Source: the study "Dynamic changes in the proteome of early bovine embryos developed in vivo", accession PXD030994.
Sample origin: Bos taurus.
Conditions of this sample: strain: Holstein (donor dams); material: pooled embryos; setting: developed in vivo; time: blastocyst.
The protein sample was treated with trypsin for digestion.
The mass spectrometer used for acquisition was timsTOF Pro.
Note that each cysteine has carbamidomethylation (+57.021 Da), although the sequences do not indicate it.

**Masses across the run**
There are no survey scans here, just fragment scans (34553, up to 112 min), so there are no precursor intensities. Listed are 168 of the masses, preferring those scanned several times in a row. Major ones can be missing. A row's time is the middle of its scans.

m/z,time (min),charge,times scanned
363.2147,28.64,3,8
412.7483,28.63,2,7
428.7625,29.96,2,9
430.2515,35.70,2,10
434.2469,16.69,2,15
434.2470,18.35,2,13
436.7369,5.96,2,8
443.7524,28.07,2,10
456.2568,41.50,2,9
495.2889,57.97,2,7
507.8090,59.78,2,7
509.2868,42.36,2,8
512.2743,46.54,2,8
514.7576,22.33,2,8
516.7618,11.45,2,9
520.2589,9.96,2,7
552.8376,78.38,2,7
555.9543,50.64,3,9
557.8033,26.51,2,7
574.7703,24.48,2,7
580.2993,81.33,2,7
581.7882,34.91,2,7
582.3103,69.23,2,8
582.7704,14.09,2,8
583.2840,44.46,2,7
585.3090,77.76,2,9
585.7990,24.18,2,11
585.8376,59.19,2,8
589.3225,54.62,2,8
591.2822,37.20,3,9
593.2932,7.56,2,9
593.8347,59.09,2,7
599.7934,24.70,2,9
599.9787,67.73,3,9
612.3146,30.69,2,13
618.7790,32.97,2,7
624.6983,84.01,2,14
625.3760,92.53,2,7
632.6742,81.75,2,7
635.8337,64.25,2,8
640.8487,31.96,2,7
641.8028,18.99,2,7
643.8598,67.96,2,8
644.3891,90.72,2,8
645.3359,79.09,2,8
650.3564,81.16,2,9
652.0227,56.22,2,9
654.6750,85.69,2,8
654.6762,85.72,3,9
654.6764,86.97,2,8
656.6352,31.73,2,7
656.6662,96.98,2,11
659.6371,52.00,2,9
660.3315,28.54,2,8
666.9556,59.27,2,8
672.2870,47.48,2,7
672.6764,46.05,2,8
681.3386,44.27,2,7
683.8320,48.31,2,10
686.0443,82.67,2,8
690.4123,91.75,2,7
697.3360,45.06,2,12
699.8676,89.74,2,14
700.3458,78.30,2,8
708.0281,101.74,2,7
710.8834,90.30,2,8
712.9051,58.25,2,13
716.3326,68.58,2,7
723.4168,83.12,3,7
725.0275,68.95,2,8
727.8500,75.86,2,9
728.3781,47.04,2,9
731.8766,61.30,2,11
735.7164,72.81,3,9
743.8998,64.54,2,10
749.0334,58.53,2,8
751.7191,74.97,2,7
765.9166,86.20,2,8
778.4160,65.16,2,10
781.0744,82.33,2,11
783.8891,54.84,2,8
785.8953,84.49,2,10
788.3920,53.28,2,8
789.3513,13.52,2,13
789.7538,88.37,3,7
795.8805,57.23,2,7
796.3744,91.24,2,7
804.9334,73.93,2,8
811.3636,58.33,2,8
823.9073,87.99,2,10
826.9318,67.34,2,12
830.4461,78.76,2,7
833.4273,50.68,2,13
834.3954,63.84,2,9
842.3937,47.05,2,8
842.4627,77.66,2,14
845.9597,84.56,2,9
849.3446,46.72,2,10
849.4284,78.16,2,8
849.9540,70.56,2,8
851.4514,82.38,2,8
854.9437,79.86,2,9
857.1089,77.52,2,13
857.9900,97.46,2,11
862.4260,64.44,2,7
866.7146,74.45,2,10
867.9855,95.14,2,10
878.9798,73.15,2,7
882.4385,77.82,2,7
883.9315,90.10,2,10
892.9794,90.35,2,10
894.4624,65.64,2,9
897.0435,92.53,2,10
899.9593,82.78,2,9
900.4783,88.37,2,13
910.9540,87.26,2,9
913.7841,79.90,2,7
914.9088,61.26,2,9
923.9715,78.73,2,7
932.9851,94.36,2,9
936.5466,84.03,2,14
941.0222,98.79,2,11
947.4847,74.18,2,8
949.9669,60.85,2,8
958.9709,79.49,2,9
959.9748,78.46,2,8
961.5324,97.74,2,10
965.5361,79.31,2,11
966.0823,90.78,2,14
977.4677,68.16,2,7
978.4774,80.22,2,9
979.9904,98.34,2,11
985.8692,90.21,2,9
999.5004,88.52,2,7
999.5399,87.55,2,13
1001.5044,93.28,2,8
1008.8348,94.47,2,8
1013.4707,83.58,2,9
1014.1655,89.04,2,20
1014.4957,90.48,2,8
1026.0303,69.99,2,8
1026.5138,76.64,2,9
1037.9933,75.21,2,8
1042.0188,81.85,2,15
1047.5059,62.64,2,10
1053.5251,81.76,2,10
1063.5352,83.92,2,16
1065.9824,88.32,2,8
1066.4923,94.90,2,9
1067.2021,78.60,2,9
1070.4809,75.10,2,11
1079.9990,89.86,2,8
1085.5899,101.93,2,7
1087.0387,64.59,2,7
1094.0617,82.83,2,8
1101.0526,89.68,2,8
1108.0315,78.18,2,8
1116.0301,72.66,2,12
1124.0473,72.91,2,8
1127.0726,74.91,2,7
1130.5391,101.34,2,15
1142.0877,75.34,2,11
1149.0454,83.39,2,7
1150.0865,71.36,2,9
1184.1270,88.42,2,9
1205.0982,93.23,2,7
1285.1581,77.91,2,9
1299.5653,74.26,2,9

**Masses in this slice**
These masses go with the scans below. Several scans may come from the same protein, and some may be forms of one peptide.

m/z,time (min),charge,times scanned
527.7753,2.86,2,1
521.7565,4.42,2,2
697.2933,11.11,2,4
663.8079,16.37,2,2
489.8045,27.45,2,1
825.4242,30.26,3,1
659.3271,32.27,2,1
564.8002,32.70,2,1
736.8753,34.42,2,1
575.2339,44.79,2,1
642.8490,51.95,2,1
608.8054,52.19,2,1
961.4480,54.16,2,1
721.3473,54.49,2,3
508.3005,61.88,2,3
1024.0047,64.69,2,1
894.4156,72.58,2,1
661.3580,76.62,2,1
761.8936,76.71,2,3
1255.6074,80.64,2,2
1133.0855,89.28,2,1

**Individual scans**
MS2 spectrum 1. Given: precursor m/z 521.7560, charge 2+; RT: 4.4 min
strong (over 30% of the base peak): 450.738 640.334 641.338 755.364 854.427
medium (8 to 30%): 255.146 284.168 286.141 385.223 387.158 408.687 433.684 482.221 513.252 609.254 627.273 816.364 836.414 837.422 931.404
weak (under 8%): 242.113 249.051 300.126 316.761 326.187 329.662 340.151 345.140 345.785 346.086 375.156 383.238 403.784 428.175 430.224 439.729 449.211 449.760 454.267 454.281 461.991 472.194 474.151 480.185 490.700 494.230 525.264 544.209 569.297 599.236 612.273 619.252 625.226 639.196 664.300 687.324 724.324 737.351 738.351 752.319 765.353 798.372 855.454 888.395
Best match: STVDADAVHK, 99%
From: DNA mismatch repair protein (MSH6, A0AAA9SZP1)
What each peak is:
ion	m/z
y2	284.168
y3	383.238
y4	454.267
y5	569.297
y6	640.334
y7	755.364
y8	854.427
y7-H2O	737.351
y8-H2O	836.414

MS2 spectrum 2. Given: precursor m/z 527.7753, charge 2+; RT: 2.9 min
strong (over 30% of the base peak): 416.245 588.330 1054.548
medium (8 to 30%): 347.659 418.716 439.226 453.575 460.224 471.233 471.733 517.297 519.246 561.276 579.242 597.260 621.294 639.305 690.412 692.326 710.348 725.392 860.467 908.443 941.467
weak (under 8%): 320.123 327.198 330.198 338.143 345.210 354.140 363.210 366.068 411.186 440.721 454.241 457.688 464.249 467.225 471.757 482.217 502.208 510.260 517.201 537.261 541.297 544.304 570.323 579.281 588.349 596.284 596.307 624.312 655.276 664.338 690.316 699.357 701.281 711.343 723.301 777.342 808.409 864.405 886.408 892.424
Best match: LSEHATAPTK, 99%
From: Deoxyuridine 5'-triphosphate nucleotidohydrolase (DUT, A0A3Q1MT44)
What each peak is:
ion	m/z
y3	345.210
y4	416.245
y5	517.297
y6	588.330
y7	725.392
y9	941.467
y9^2	471.233
b4	467.225
b6	639.305
b7	710.348
b9	908.443
y3-H2O	327.198
y6-H2O	570.323
y8-H2O^2	418.716
b6-H2O	621.294
b7-H2O	692.326
a4	439.226
precursor	1054.548
internal-EHA	338.143
internal-SEH	354.140

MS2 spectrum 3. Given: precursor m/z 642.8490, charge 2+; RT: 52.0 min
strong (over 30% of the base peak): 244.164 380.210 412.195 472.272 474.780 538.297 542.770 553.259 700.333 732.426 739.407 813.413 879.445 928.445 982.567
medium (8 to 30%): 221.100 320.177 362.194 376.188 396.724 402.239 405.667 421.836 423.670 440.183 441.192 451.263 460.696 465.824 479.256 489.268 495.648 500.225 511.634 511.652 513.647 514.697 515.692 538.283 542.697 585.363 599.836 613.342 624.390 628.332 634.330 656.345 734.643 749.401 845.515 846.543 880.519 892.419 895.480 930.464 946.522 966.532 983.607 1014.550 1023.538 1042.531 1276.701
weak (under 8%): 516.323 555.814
Best match: SSQHLFLDLPK, 99%
From: Methionine--tRNA ligase, cytoplasmic (MARS1, Q2T9L8)
What each peak is:
ion	m/z
y2	244.164
y4	472.272
y5	585.363
y6	732.426
y7	845.515
y8	982.567
y9^2	555.814
b4	440.183
b5	553.259
b6	700.333
b7	813.413
b8	928.445
precursor-NH3^2	634.330
internal-LFLD	489.268

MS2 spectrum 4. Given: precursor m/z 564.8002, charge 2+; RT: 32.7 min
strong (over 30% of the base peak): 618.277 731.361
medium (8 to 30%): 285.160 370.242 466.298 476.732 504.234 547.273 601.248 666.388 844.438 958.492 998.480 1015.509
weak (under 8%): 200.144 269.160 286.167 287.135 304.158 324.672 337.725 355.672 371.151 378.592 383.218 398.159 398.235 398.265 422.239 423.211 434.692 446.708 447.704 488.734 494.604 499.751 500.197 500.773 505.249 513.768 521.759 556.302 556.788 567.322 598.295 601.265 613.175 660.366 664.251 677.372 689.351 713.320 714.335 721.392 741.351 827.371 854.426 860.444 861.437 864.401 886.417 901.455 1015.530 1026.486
Best match: LGNLINAEER, 99%
From: DNA mismatch repair protein (MSH6, A0AAA9SZP1)
What each peak is:
ion	m/z
y2	304.158
y4	504.234
y5	618.277
y6	731.361
y7	844.438
y8	958.492
y9	1015.509
b4	398.235
y2-NH3	287.135
y5-NH3	601.248
y6-NH3	714.335
y9-NH3	998.480
y9-NH3^2	499.751
a4	370.242

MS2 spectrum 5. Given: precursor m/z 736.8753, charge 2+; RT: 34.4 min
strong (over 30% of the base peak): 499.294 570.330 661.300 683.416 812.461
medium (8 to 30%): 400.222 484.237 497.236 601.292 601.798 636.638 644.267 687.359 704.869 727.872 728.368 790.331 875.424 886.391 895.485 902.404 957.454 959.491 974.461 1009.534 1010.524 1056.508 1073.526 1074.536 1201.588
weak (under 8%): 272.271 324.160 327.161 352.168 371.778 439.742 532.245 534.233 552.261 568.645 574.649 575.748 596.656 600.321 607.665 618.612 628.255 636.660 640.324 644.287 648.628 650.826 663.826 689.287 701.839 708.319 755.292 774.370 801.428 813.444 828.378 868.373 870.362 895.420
Best match: TGLQNM(ox)ELAPVQR, 99%
From: LLGL scribble cell polarity complex component 2 (LLGL2, A0AAA9SWS7)
What each peak is:
ion	m/z
y4	499.294
y5	570.330
y6	683.416
y7	812.461
y8	959.491
y9	1073.526
y10	1201.588
y10^2	601.292
b4	400.222
b6	661.300
b7	790.331
b9	974.461
y9-CH4SO	1009.534
y9-NH3	1056.508
b5-NH3	497.236
b6-NH3	644.267
b8-NH3	886.391
precursor-H2O^2	727.872
precursor-NH3^2	728.368
y10^2+i	601.798
y9+i	1074.536

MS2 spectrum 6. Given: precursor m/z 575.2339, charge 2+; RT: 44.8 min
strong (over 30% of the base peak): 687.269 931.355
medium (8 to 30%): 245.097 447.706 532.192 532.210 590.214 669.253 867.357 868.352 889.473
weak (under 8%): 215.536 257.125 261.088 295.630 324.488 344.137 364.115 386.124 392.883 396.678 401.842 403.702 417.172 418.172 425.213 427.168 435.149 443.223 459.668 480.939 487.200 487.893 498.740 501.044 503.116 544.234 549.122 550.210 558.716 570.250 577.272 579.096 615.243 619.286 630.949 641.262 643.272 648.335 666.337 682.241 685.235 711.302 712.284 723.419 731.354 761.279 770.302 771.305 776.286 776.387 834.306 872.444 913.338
Best match: AFPM(ox)PGFDDH, 99%
From: Serine hydroxymethyltransferase, mitochondrial (SHMT2, Q3SZ20)
What each peak is:
ion	m/z
y3	386.124
y5	590.214
y6	687.269
y6^2	344.137
y7	834.306
y8	931.355
y6-H2O	669.253
y7-CH4SO	770.302
y8-CH4SO	867.357
y8-H2O	913.338
internal-PGFD	417.172
internal-GFDD	435.149

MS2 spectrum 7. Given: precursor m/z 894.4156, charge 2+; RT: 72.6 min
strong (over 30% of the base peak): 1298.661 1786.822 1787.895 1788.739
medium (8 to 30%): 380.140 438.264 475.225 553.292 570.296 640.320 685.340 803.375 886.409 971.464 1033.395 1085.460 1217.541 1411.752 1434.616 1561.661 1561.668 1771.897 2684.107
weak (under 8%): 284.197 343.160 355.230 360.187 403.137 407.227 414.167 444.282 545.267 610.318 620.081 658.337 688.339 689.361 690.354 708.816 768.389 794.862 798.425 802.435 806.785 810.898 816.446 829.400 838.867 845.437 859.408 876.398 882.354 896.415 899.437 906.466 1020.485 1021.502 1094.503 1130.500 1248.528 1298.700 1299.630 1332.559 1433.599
Best match: IIGATDSCGDLMFLM(ox)K, 85%; else IIGATDSCGDLM(ox)FLMK, 15%
Too few site-determining ions to place the modification firmly.
From: Chromobox 5 (CBX5, A0ABI0NN18)
What each peak is for the first candidate:
ion	m/z
y3	407.227
y5	685.340
y6	798.425
y9	1130.500
y10	1217.541
y11	1332.559
y12	1433.599
y14	1561.668
b3	284.197
b4	355.230
b7	658.337
y7-NH3	896.415
b5-H2O	438.264
b6-H2O	553.292
b7-H2O	640.320

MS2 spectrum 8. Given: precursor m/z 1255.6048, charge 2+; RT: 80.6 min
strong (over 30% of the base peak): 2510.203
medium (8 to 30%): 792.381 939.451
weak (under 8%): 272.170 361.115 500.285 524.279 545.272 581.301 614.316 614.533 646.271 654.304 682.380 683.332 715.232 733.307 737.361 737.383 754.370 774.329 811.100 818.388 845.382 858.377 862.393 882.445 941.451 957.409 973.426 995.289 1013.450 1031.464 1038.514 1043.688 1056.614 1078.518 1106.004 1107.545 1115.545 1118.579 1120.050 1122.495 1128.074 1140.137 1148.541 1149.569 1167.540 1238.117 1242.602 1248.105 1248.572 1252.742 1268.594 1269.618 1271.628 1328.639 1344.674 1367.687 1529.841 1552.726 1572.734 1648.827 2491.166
Best match: LTAQEACAQGLVTEVFPDGTFQK, 90%
From: Enoyl-CoA delta isomerase 2 (ECI2, A0AAA9TZC7)
What each peak is:
ion	m/z
y7	792.381
y8	939.451
y9	1038.514
y10	1167.540
y11	1268.594
y12	1367.687
y21^2	1148.541
b6	614.316
b7	774.329
b8	845.382
b9	973.426
b12	1242.602
y10-H2O	1149.569
y15-NH3	1648.827
b10-NH3	1013.450
precursor	2510.203
internal-EAC	361.115

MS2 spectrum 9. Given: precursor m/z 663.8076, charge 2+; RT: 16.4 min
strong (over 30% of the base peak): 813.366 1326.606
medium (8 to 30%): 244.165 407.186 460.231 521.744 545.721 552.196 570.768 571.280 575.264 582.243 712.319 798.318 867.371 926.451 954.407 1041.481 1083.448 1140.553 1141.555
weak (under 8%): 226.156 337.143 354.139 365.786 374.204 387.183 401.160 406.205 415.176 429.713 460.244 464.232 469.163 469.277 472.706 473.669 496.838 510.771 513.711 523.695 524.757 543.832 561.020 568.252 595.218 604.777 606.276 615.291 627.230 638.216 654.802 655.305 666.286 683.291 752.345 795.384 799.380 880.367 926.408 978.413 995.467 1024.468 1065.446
Best match: GEVDLTHDSEPK, 99%
From: Nucleotide triphosphate diphosphatase NUDT15 (NUDT15, E1B7T3)
What each peak is:
ion	m/z
y2	244.165
y4	460.244
y5	575.264
y6	712.319
y7	813.366
y7^2	407.186
y8	926.451
y9	1041.481
y10	1140.553
y10^2	570.768
b4	401.160
b6	615.291
b7	752.345
b8	867.371
b9	954.407
b10	1083.448
y9-NH3	1024.468
b10-H2O	1065.446
a9	926.408
precursor-H2O^2	654.802
precursor-NH3^2	655.305
precursor	1326.606
internal-THD	354.139
internal-HDSE	469.163
y10+i	1141.555

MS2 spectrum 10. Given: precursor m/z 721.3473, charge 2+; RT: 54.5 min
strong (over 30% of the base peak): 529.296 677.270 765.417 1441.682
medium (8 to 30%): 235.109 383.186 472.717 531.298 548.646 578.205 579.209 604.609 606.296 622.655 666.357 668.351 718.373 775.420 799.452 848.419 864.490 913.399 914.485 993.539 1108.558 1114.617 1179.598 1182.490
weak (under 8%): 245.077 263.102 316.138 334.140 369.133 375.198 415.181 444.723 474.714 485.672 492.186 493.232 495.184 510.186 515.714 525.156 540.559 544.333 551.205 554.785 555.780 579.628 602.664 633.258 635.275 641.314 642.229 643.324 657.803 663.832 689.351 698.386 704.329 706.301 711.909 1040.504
Best match: DFADEVVHPGDLK, 99%
From: Tyrosine--tRNA ligase, cytoplasmic (YARS1, Q29465)
What each peak is:
ion	m/z
y5	529.296
y6	666.357
y7	765.417
y8	864.490
y9	993.539
y10	1108.558
y10^2	554.785
y11	1179.598
y12^2	663.832
b2	263.102
b3	334.140
b5	578.205
b6	677.270
b8	913.399
b11	1182.490
a2	235.109
precursor	1441.682
internal-DE	245.077
internal-ADEV	415.181

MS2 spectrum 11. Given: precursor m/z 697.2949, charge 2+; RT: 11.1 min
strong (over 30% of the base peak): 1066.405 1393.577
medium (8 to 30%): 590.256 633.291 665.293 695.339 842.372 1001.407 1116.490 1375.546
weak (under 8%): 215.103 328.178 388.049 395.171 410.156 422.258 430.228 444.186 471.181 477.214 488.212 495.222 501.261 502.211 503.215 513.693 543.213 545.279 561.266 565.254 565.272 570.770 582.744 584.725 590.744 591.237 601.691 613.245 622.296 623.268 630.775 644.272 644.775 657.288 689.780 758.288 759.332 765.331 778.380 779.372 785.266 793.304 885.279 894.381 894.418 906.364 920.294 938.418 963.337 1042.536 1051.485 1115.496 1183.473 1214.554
Best match: DVLCM(ox)GHAEM(ox)AK, 90%
From: 6-phosphogluconate dehydrogenase, decarboxylating (PGD, A0A3S5ZPM3)
What each peak is:
ion	m/z
y5	565.272
y7	759.332
y8	906.364
y9	1066.405
y10^2	590.256
b2	215.103
b3	328.178
b4	488.212
y4-CH4SO	430.228
y5-CH4SO	501.261
y7-CH4SO	695.339
y8-CH4SO	842.372
y10-CH4SO	1115.496
y11-CH4SO	1214.554
y11-H2O^2	630.775
b7-CH4SO	765.331
b11-CH4SO	1183.473
precursor-CH4SO^2	665.293
precursor	1393.577

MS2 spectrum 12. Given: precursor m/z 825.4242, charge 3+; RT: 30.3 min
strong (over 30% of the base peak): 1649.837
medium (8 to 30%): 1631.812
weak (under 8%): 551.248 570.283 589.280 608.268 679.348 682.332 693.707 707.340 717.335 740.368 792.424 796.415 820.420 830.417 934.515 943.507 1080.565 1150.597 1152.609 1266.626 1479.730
Best match: KLQEEMALHQEKLADGQEAFR picked at isotope +3, 40%; else SSPATLEMAIENLQKSEGITSHK picked at isotope +3, 5%
Another sequence also explains some of the peaks.
From: Centriolin (CNTRL, A0AAA9U0N7), if the peptide is right
What each peak is for the first candidate:
ion	m/z
y6	707.340
b7	830.417
b8	943.507
b9	1080.565

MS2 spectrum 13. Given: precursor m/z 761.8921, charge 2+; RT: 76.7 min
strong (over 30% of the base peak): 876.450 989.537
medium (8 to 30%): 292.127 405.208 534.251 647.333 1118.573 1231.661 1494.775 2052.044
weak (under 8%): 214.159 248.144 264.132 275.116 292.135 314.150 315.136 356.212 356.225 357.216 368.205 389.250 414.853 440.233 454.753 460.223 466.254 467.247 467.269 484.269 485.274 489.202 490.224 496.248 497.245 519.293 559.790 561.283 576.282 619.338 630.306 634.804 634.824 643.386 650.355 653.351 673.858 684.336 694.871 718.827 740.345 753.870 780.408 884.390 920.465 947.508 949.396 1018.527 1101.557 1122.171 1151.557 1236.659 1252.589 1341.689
Best match: YQLEIPENFITR, 99%
From: DNA mismatch repair protein (MSH6, A0AAA9SZP1)
What each peak is:
ion	m/z
y3	389.250
y5	650.355
y7	876.450
y8	989.537
y9	1118.573
y9^2	559.790
y10	1231.661
b2	292.127
b3	405.208
b4	534.251
b5	647.333
y4-NH3	519.293
y9-NH3	1101.557
b5-NH3	630.306
a2	264.132
a5	619.338
internal-LEI	356.212
internal-QLEI	484.269

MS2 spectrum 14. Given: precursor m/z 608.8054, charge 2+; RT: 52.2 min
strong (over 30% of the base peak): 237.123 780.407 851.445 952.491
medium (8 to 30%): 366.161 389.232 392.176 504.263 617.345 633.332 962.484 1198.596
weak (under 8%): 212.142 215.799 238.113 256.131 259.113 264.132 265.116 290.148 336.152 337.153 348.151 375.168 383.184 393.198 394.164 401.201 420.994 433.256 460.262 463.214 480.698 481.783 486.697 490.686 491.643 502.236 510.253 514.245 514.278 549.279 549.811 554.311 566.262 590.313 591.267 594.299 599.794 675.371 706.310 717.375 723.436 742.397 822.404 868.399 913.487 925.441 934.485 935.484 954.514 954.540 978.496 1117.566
Best match: TYTAYLDLEK, 99%
From: Tyrosine--tRNA ligase, cytoplasmic (YARS1, Q29465)
What each peak is:
ion	m/z
y3	389.232
y4	504.263
y5	617.345
y6	780.407
y7	851.445
y8	952.491
b2	265.116
b3	366.161
y8-H2O	934.485
y9-H2O^2	549.279
b3-H2O	348.151
a2	237.123
precursor-H2O^2	599.794
internal-YTA	336.152
internal-YLD	392.176
internal-AYLD	463.214

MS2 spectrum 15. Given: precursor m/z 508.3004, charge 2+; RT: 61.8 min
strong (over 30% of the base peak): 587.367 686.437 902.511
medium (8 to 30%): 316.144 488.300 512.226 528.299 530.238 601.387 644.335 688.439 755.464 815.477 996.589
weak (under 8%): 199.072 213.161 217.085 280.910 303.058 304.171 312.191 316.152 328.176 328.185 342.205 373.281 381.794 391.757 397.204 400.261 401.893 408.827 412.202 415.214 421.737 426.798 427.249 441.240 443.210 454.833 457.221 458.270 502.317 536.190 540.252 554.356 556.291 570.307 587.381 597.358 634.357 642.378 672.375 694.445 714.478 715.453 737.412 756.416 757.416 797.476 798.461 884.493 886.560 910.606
Best match: ISEVVDLLK, 99%
From: DNA mismatch repair protein (MSH6, A0AAA9SZP1)
What each peak is:
ion	m/z
y3	373.281
y4	488.300
y5	587.381
y6	686.437
y7	815.477
y8	902.511
b5	528.299
b7	756.416
y7-H2O	797.476
y7-NH3	798.461
y8-H2O	884.493
internal-EVV	328.185
internal-SEVV	415.214
internal-VVDL	427.249
internal-EVVD	443.210

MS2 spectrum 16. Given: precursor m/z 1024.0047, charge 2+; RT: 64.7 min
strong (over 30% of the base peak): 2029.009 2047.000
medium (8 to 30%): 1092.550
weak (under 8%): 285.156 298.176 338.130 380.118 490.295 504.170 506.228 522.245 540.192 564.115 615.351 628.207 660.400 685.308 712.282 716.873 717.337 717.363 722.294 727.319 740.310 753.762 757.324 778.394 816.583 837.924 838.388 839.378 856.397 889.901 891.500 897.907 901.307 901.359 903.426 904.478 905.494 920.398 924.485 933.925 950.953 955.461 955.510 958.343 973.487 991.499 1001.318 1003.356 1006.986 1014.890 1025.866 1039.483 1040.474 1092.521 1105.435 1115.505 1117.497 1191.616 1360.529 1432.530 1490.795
Best match: QPESDSLVVTSEDGITTIR, 90%
From: Enoyl-CoA delta isomerase 2 (ECI2, A0AAA9TZC7)
What each peak is:
ion	m/z
y4	490.295
y6	660.400
y8	904.478
y9	991.499
y10	1092.550
y11	1191.616
y14	1490.795
b7	757.324
b8	856.397
b9	955.461
y9-H2O	973.487
y16-H2O^2	837.924
b3-NH3	338.130
b5-NH3	540.192
b7-NH3	740.310
b8-H2O	838.388
b8-NH3	839.378
b10-NH3	1039.483
precursor	2047.000

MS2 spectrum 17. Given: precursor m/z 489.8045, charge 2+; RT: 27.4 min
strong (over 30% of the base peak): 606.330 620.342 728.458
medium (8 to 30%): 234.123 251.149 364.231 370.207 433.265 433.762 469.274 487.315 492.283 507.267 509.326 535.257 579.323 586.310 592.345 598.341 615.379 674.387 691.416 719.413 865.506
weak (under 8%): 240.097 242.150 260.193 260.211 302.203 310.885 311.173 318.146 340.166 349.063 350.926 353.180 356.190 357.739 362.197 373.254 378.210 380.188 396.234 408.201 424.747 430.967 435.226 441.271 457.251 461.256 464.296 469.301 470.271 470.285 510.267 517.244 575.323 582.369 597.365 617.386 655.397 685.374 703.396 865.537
Best match: LHLQQVLK, 99%
From: Phosphoethanolamine/phosphocholine phosphatase (PHOSPHO1, E1BCN8)
What each peak is:
ion	m/z
y2	260.193
y4	487.315
y5	615.379
y6	728.458
y7	865.537
y7^2	433.265
b2	251.149
b3	364.231
b4	492.283
b5	620.342
b6	719.413
y4-NH3	470.285
y5-NH3	598.341
y7-NH3^2	424.747
a4	464.296
a6	691.416
internal-QQV	356.190
internal-LQQ	370.207
internal-LQQV	469.274

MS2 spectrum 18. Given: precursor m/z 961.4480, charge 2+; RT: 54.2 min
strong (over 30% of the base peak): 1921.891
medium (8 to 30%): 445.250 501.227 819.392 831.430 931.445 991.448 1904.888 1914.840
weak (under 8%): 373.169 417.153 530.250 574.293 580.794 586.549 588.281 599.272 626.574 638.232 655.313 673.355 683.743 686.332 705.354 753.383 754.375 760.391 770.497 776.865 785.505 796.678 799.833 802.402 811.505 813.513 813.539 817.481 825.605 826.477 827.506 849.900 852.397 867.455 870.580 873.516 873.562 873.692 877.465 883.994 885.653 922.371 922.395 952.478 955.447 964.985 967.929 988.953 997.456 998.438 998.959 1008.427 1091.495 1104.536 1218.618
Best match: GVESQGM(ox)LLCASVEGVNR, 99%
From: a variant or close relative of Tyrosine--tRNA ligase, cytoplasmic (YARS1, Q29465)
What each peak is:
ion	m/z
y4	445.250
y5	574.293
y6	673.355
y7	760.391
y8	831.430
y9	991.448
y10	1104.536
b4	373.169
b5	501.227
b9	931.445
b10	1091.495
b9-CH4SO	867.455
precursor	1921.891

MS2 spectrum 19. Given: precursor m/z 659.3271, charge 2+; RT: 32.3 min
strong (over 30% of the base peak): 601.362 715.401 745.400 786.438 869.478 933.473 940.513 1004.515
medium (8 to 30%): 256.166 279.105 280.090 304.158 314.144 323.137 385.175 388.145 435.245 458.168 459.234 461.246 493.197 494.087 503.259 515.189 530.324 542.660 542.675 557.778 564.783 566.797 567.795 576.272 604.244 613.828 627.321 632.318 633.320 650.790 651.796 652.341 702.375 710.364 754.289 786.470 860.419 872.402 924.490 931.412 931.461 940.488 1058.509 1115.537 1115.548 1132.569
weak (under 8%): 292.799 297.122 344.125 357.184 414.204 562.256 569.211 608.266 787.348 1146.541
Best match: NAQAM(ox)ANALLER, 99%
From: Serine hydroxymethyltransferase, mitochondrial (SHMT2, Q3SZ20)
What each peak is:
ion	m/z
y2	304.158
y4	530.324
y5	601.362
y6	715.401
y7	786.438
y8	933.473
y9	1004.515
y10	1132.569
b3	314.144
b4	385.175
y8-CH4SO	869.478
y9-CH4SO	940.513
y10-NH3	1115.548
y10-H2O^2	557.778
b3-NH3	297.122
b5-NH3	515.189
a4	357.184

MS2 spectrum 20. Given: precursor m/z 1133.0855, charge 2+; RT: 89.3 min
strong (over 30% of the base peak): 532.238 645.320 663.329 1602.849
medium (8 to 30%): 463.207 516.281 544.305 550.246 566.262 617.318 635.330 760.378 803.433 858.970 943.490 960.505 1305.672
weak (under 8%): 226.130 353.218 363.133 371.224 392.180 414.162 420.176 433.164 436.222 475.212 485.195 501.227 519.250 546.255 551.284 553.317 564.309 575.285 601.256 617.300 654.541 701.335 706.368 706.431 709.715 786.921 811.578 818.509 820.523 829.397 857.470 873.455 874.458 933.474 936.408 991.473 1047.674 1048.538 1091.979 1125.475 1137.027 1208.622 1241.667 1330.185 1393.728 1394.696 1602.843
Best match: AVYESIPLSPGM(ox)GELLQFVAK, 90%
From: Phosphoethanolamine/phosphocholine phosphatase (PHOSPHO1, E1BCN8)
What each peak is:
ion	m/z
y7	818.509
y11	1208.622
y12	1305.672
y15	1602.849
b4	463.207
b5	550.246
b6	663.329
b7	760.378
b8	873.455
b9	960.505
b5-H2O	532.238
b6-H2O	645.320
a6	635.330
internal-VYE	392.180
internal-PGM(ox)GEL	601.256

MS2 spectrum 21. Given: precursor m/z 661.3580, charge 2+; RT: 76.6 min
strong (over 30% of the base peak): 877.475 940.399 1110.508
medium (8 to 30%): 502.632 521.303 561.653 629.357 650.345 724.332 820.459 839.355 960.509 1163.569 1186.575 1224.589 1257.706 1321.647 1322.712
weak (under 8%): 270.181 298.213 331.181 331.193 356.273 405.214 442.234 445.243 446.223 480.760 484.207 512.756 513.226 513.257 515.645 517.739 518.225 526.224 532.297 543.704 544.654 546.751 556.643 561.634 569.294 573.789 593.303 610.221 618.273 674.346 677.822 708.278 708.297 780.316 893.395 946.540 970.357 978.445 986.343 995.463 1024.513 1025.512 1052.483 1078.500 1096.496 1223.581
Best match: LALM(ox)GGLEGFLGK, 99%
From: Pentatricopeptide repeat domain 1 (PTCD1, A0A3Q1MQ62)
What each peak is:
ion	m/z
y5	521.303
y6	650.345
y8	820.459
y9	877.475
y10	1024.513
y10^2	512.756
y11^2	569.294
b3	298.213
b4	445.243
y10-CH4SO	960.509
y10-CH4SO^2	480.760
precursor-CH4SO^2	629.357
y10^2+i	513.257
y10+i	1025.512

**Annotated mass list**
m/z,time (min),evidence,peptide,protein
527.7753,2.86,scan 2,LSEHATAPTK,DUT
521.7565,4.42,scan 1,STVDADAVHK,MSH6
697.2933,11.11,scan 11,DVLCM(ox)GHAEM(ox)AK,PGD
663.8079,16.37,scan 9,GEVDLTHDSEPK,NUDT15
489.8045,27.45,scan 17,LHLQQVLK,PHOSPHO1
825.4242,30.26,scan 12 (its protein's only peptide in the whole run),KLQEEMALHQEKLADGQEAFR picked at isotope +3 (only a guess),"CNTRL, if the peptide is right (rests on one peptide)"
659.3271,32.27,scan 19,NAQAM(ox)ANALLER,SHMT2
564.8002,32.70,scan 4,LGNLINAEER,MSH6
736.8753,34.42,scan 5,TGLQNM(ox)ELAPVQR,LLGL2
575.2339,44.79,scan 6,AFPM(ox)PGFDDH,SHMT2
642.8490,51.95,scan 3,SSQHLFLDLPK,MARS1
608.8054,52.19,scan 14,TYTAYLDLEK,YARS1
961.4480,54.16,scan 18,GVESQGM(ox)LLCASVEGVNR,a variant or close relative of YARS1
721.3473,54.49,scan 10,DFADEVVHPGDLK,YARS1
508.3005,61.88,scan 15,ISEVVDLLK,MSH6
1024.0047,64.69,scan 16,QPESDSLVVTSEDGITTIR,ECI2
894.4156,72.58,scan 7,IIGATDSCGDLMFLM(ox)K (site uncertain),CBX5
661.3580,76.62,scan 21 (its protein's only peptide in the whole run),LALM(ox)GGLEGFLGK,PTCD1 (rests on one peptide)
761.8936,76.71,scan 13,YQLEIPENFITR,MSH6
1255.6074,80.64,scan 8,LTAQEACAQGLVTEVFPDGTFQK,ECI2
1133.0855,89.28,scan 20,AVYESIPLSPGM(ox)GELLQFVAK,PHOSPHO1

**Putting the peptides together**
- Scans 1, 4, 13 and 15: 4 peptides of DNA mismatch repair protein (MSH6, A0AAA9SZP1). These scans cover residues 822-830, 994-1005, 1032-1041 and 1361-1370 of its 1378 residues.
- Scans 6 and 19: 2 peptides of Serine hydroxymethyltransferase, mitochondrial (SHMT2, Q3SZ20). These scans cover residues 357-368 and 495-504 of its 504 residues.
- Scans 8 and 16: 2 peptides of Enoyl-CoA delta isomerase 2 (ECI2, A0AAA9TZC7). These scans cover residues 135-153 and 305-327 of its 454 residues.
- Scans 10, 14 and 18: 3 peptides of Tyrosine--tRNA ligase, cytoplasmic (YARS1, Q29465) or of its close relatives.
- Scans 17 and 20: 2 peptides of Phosphoethanolamine/phosphocholine phosphatase (PHOSPHO1, E1BCN8). These scans cover residues 172-192 and 339-346 of its 348 residues.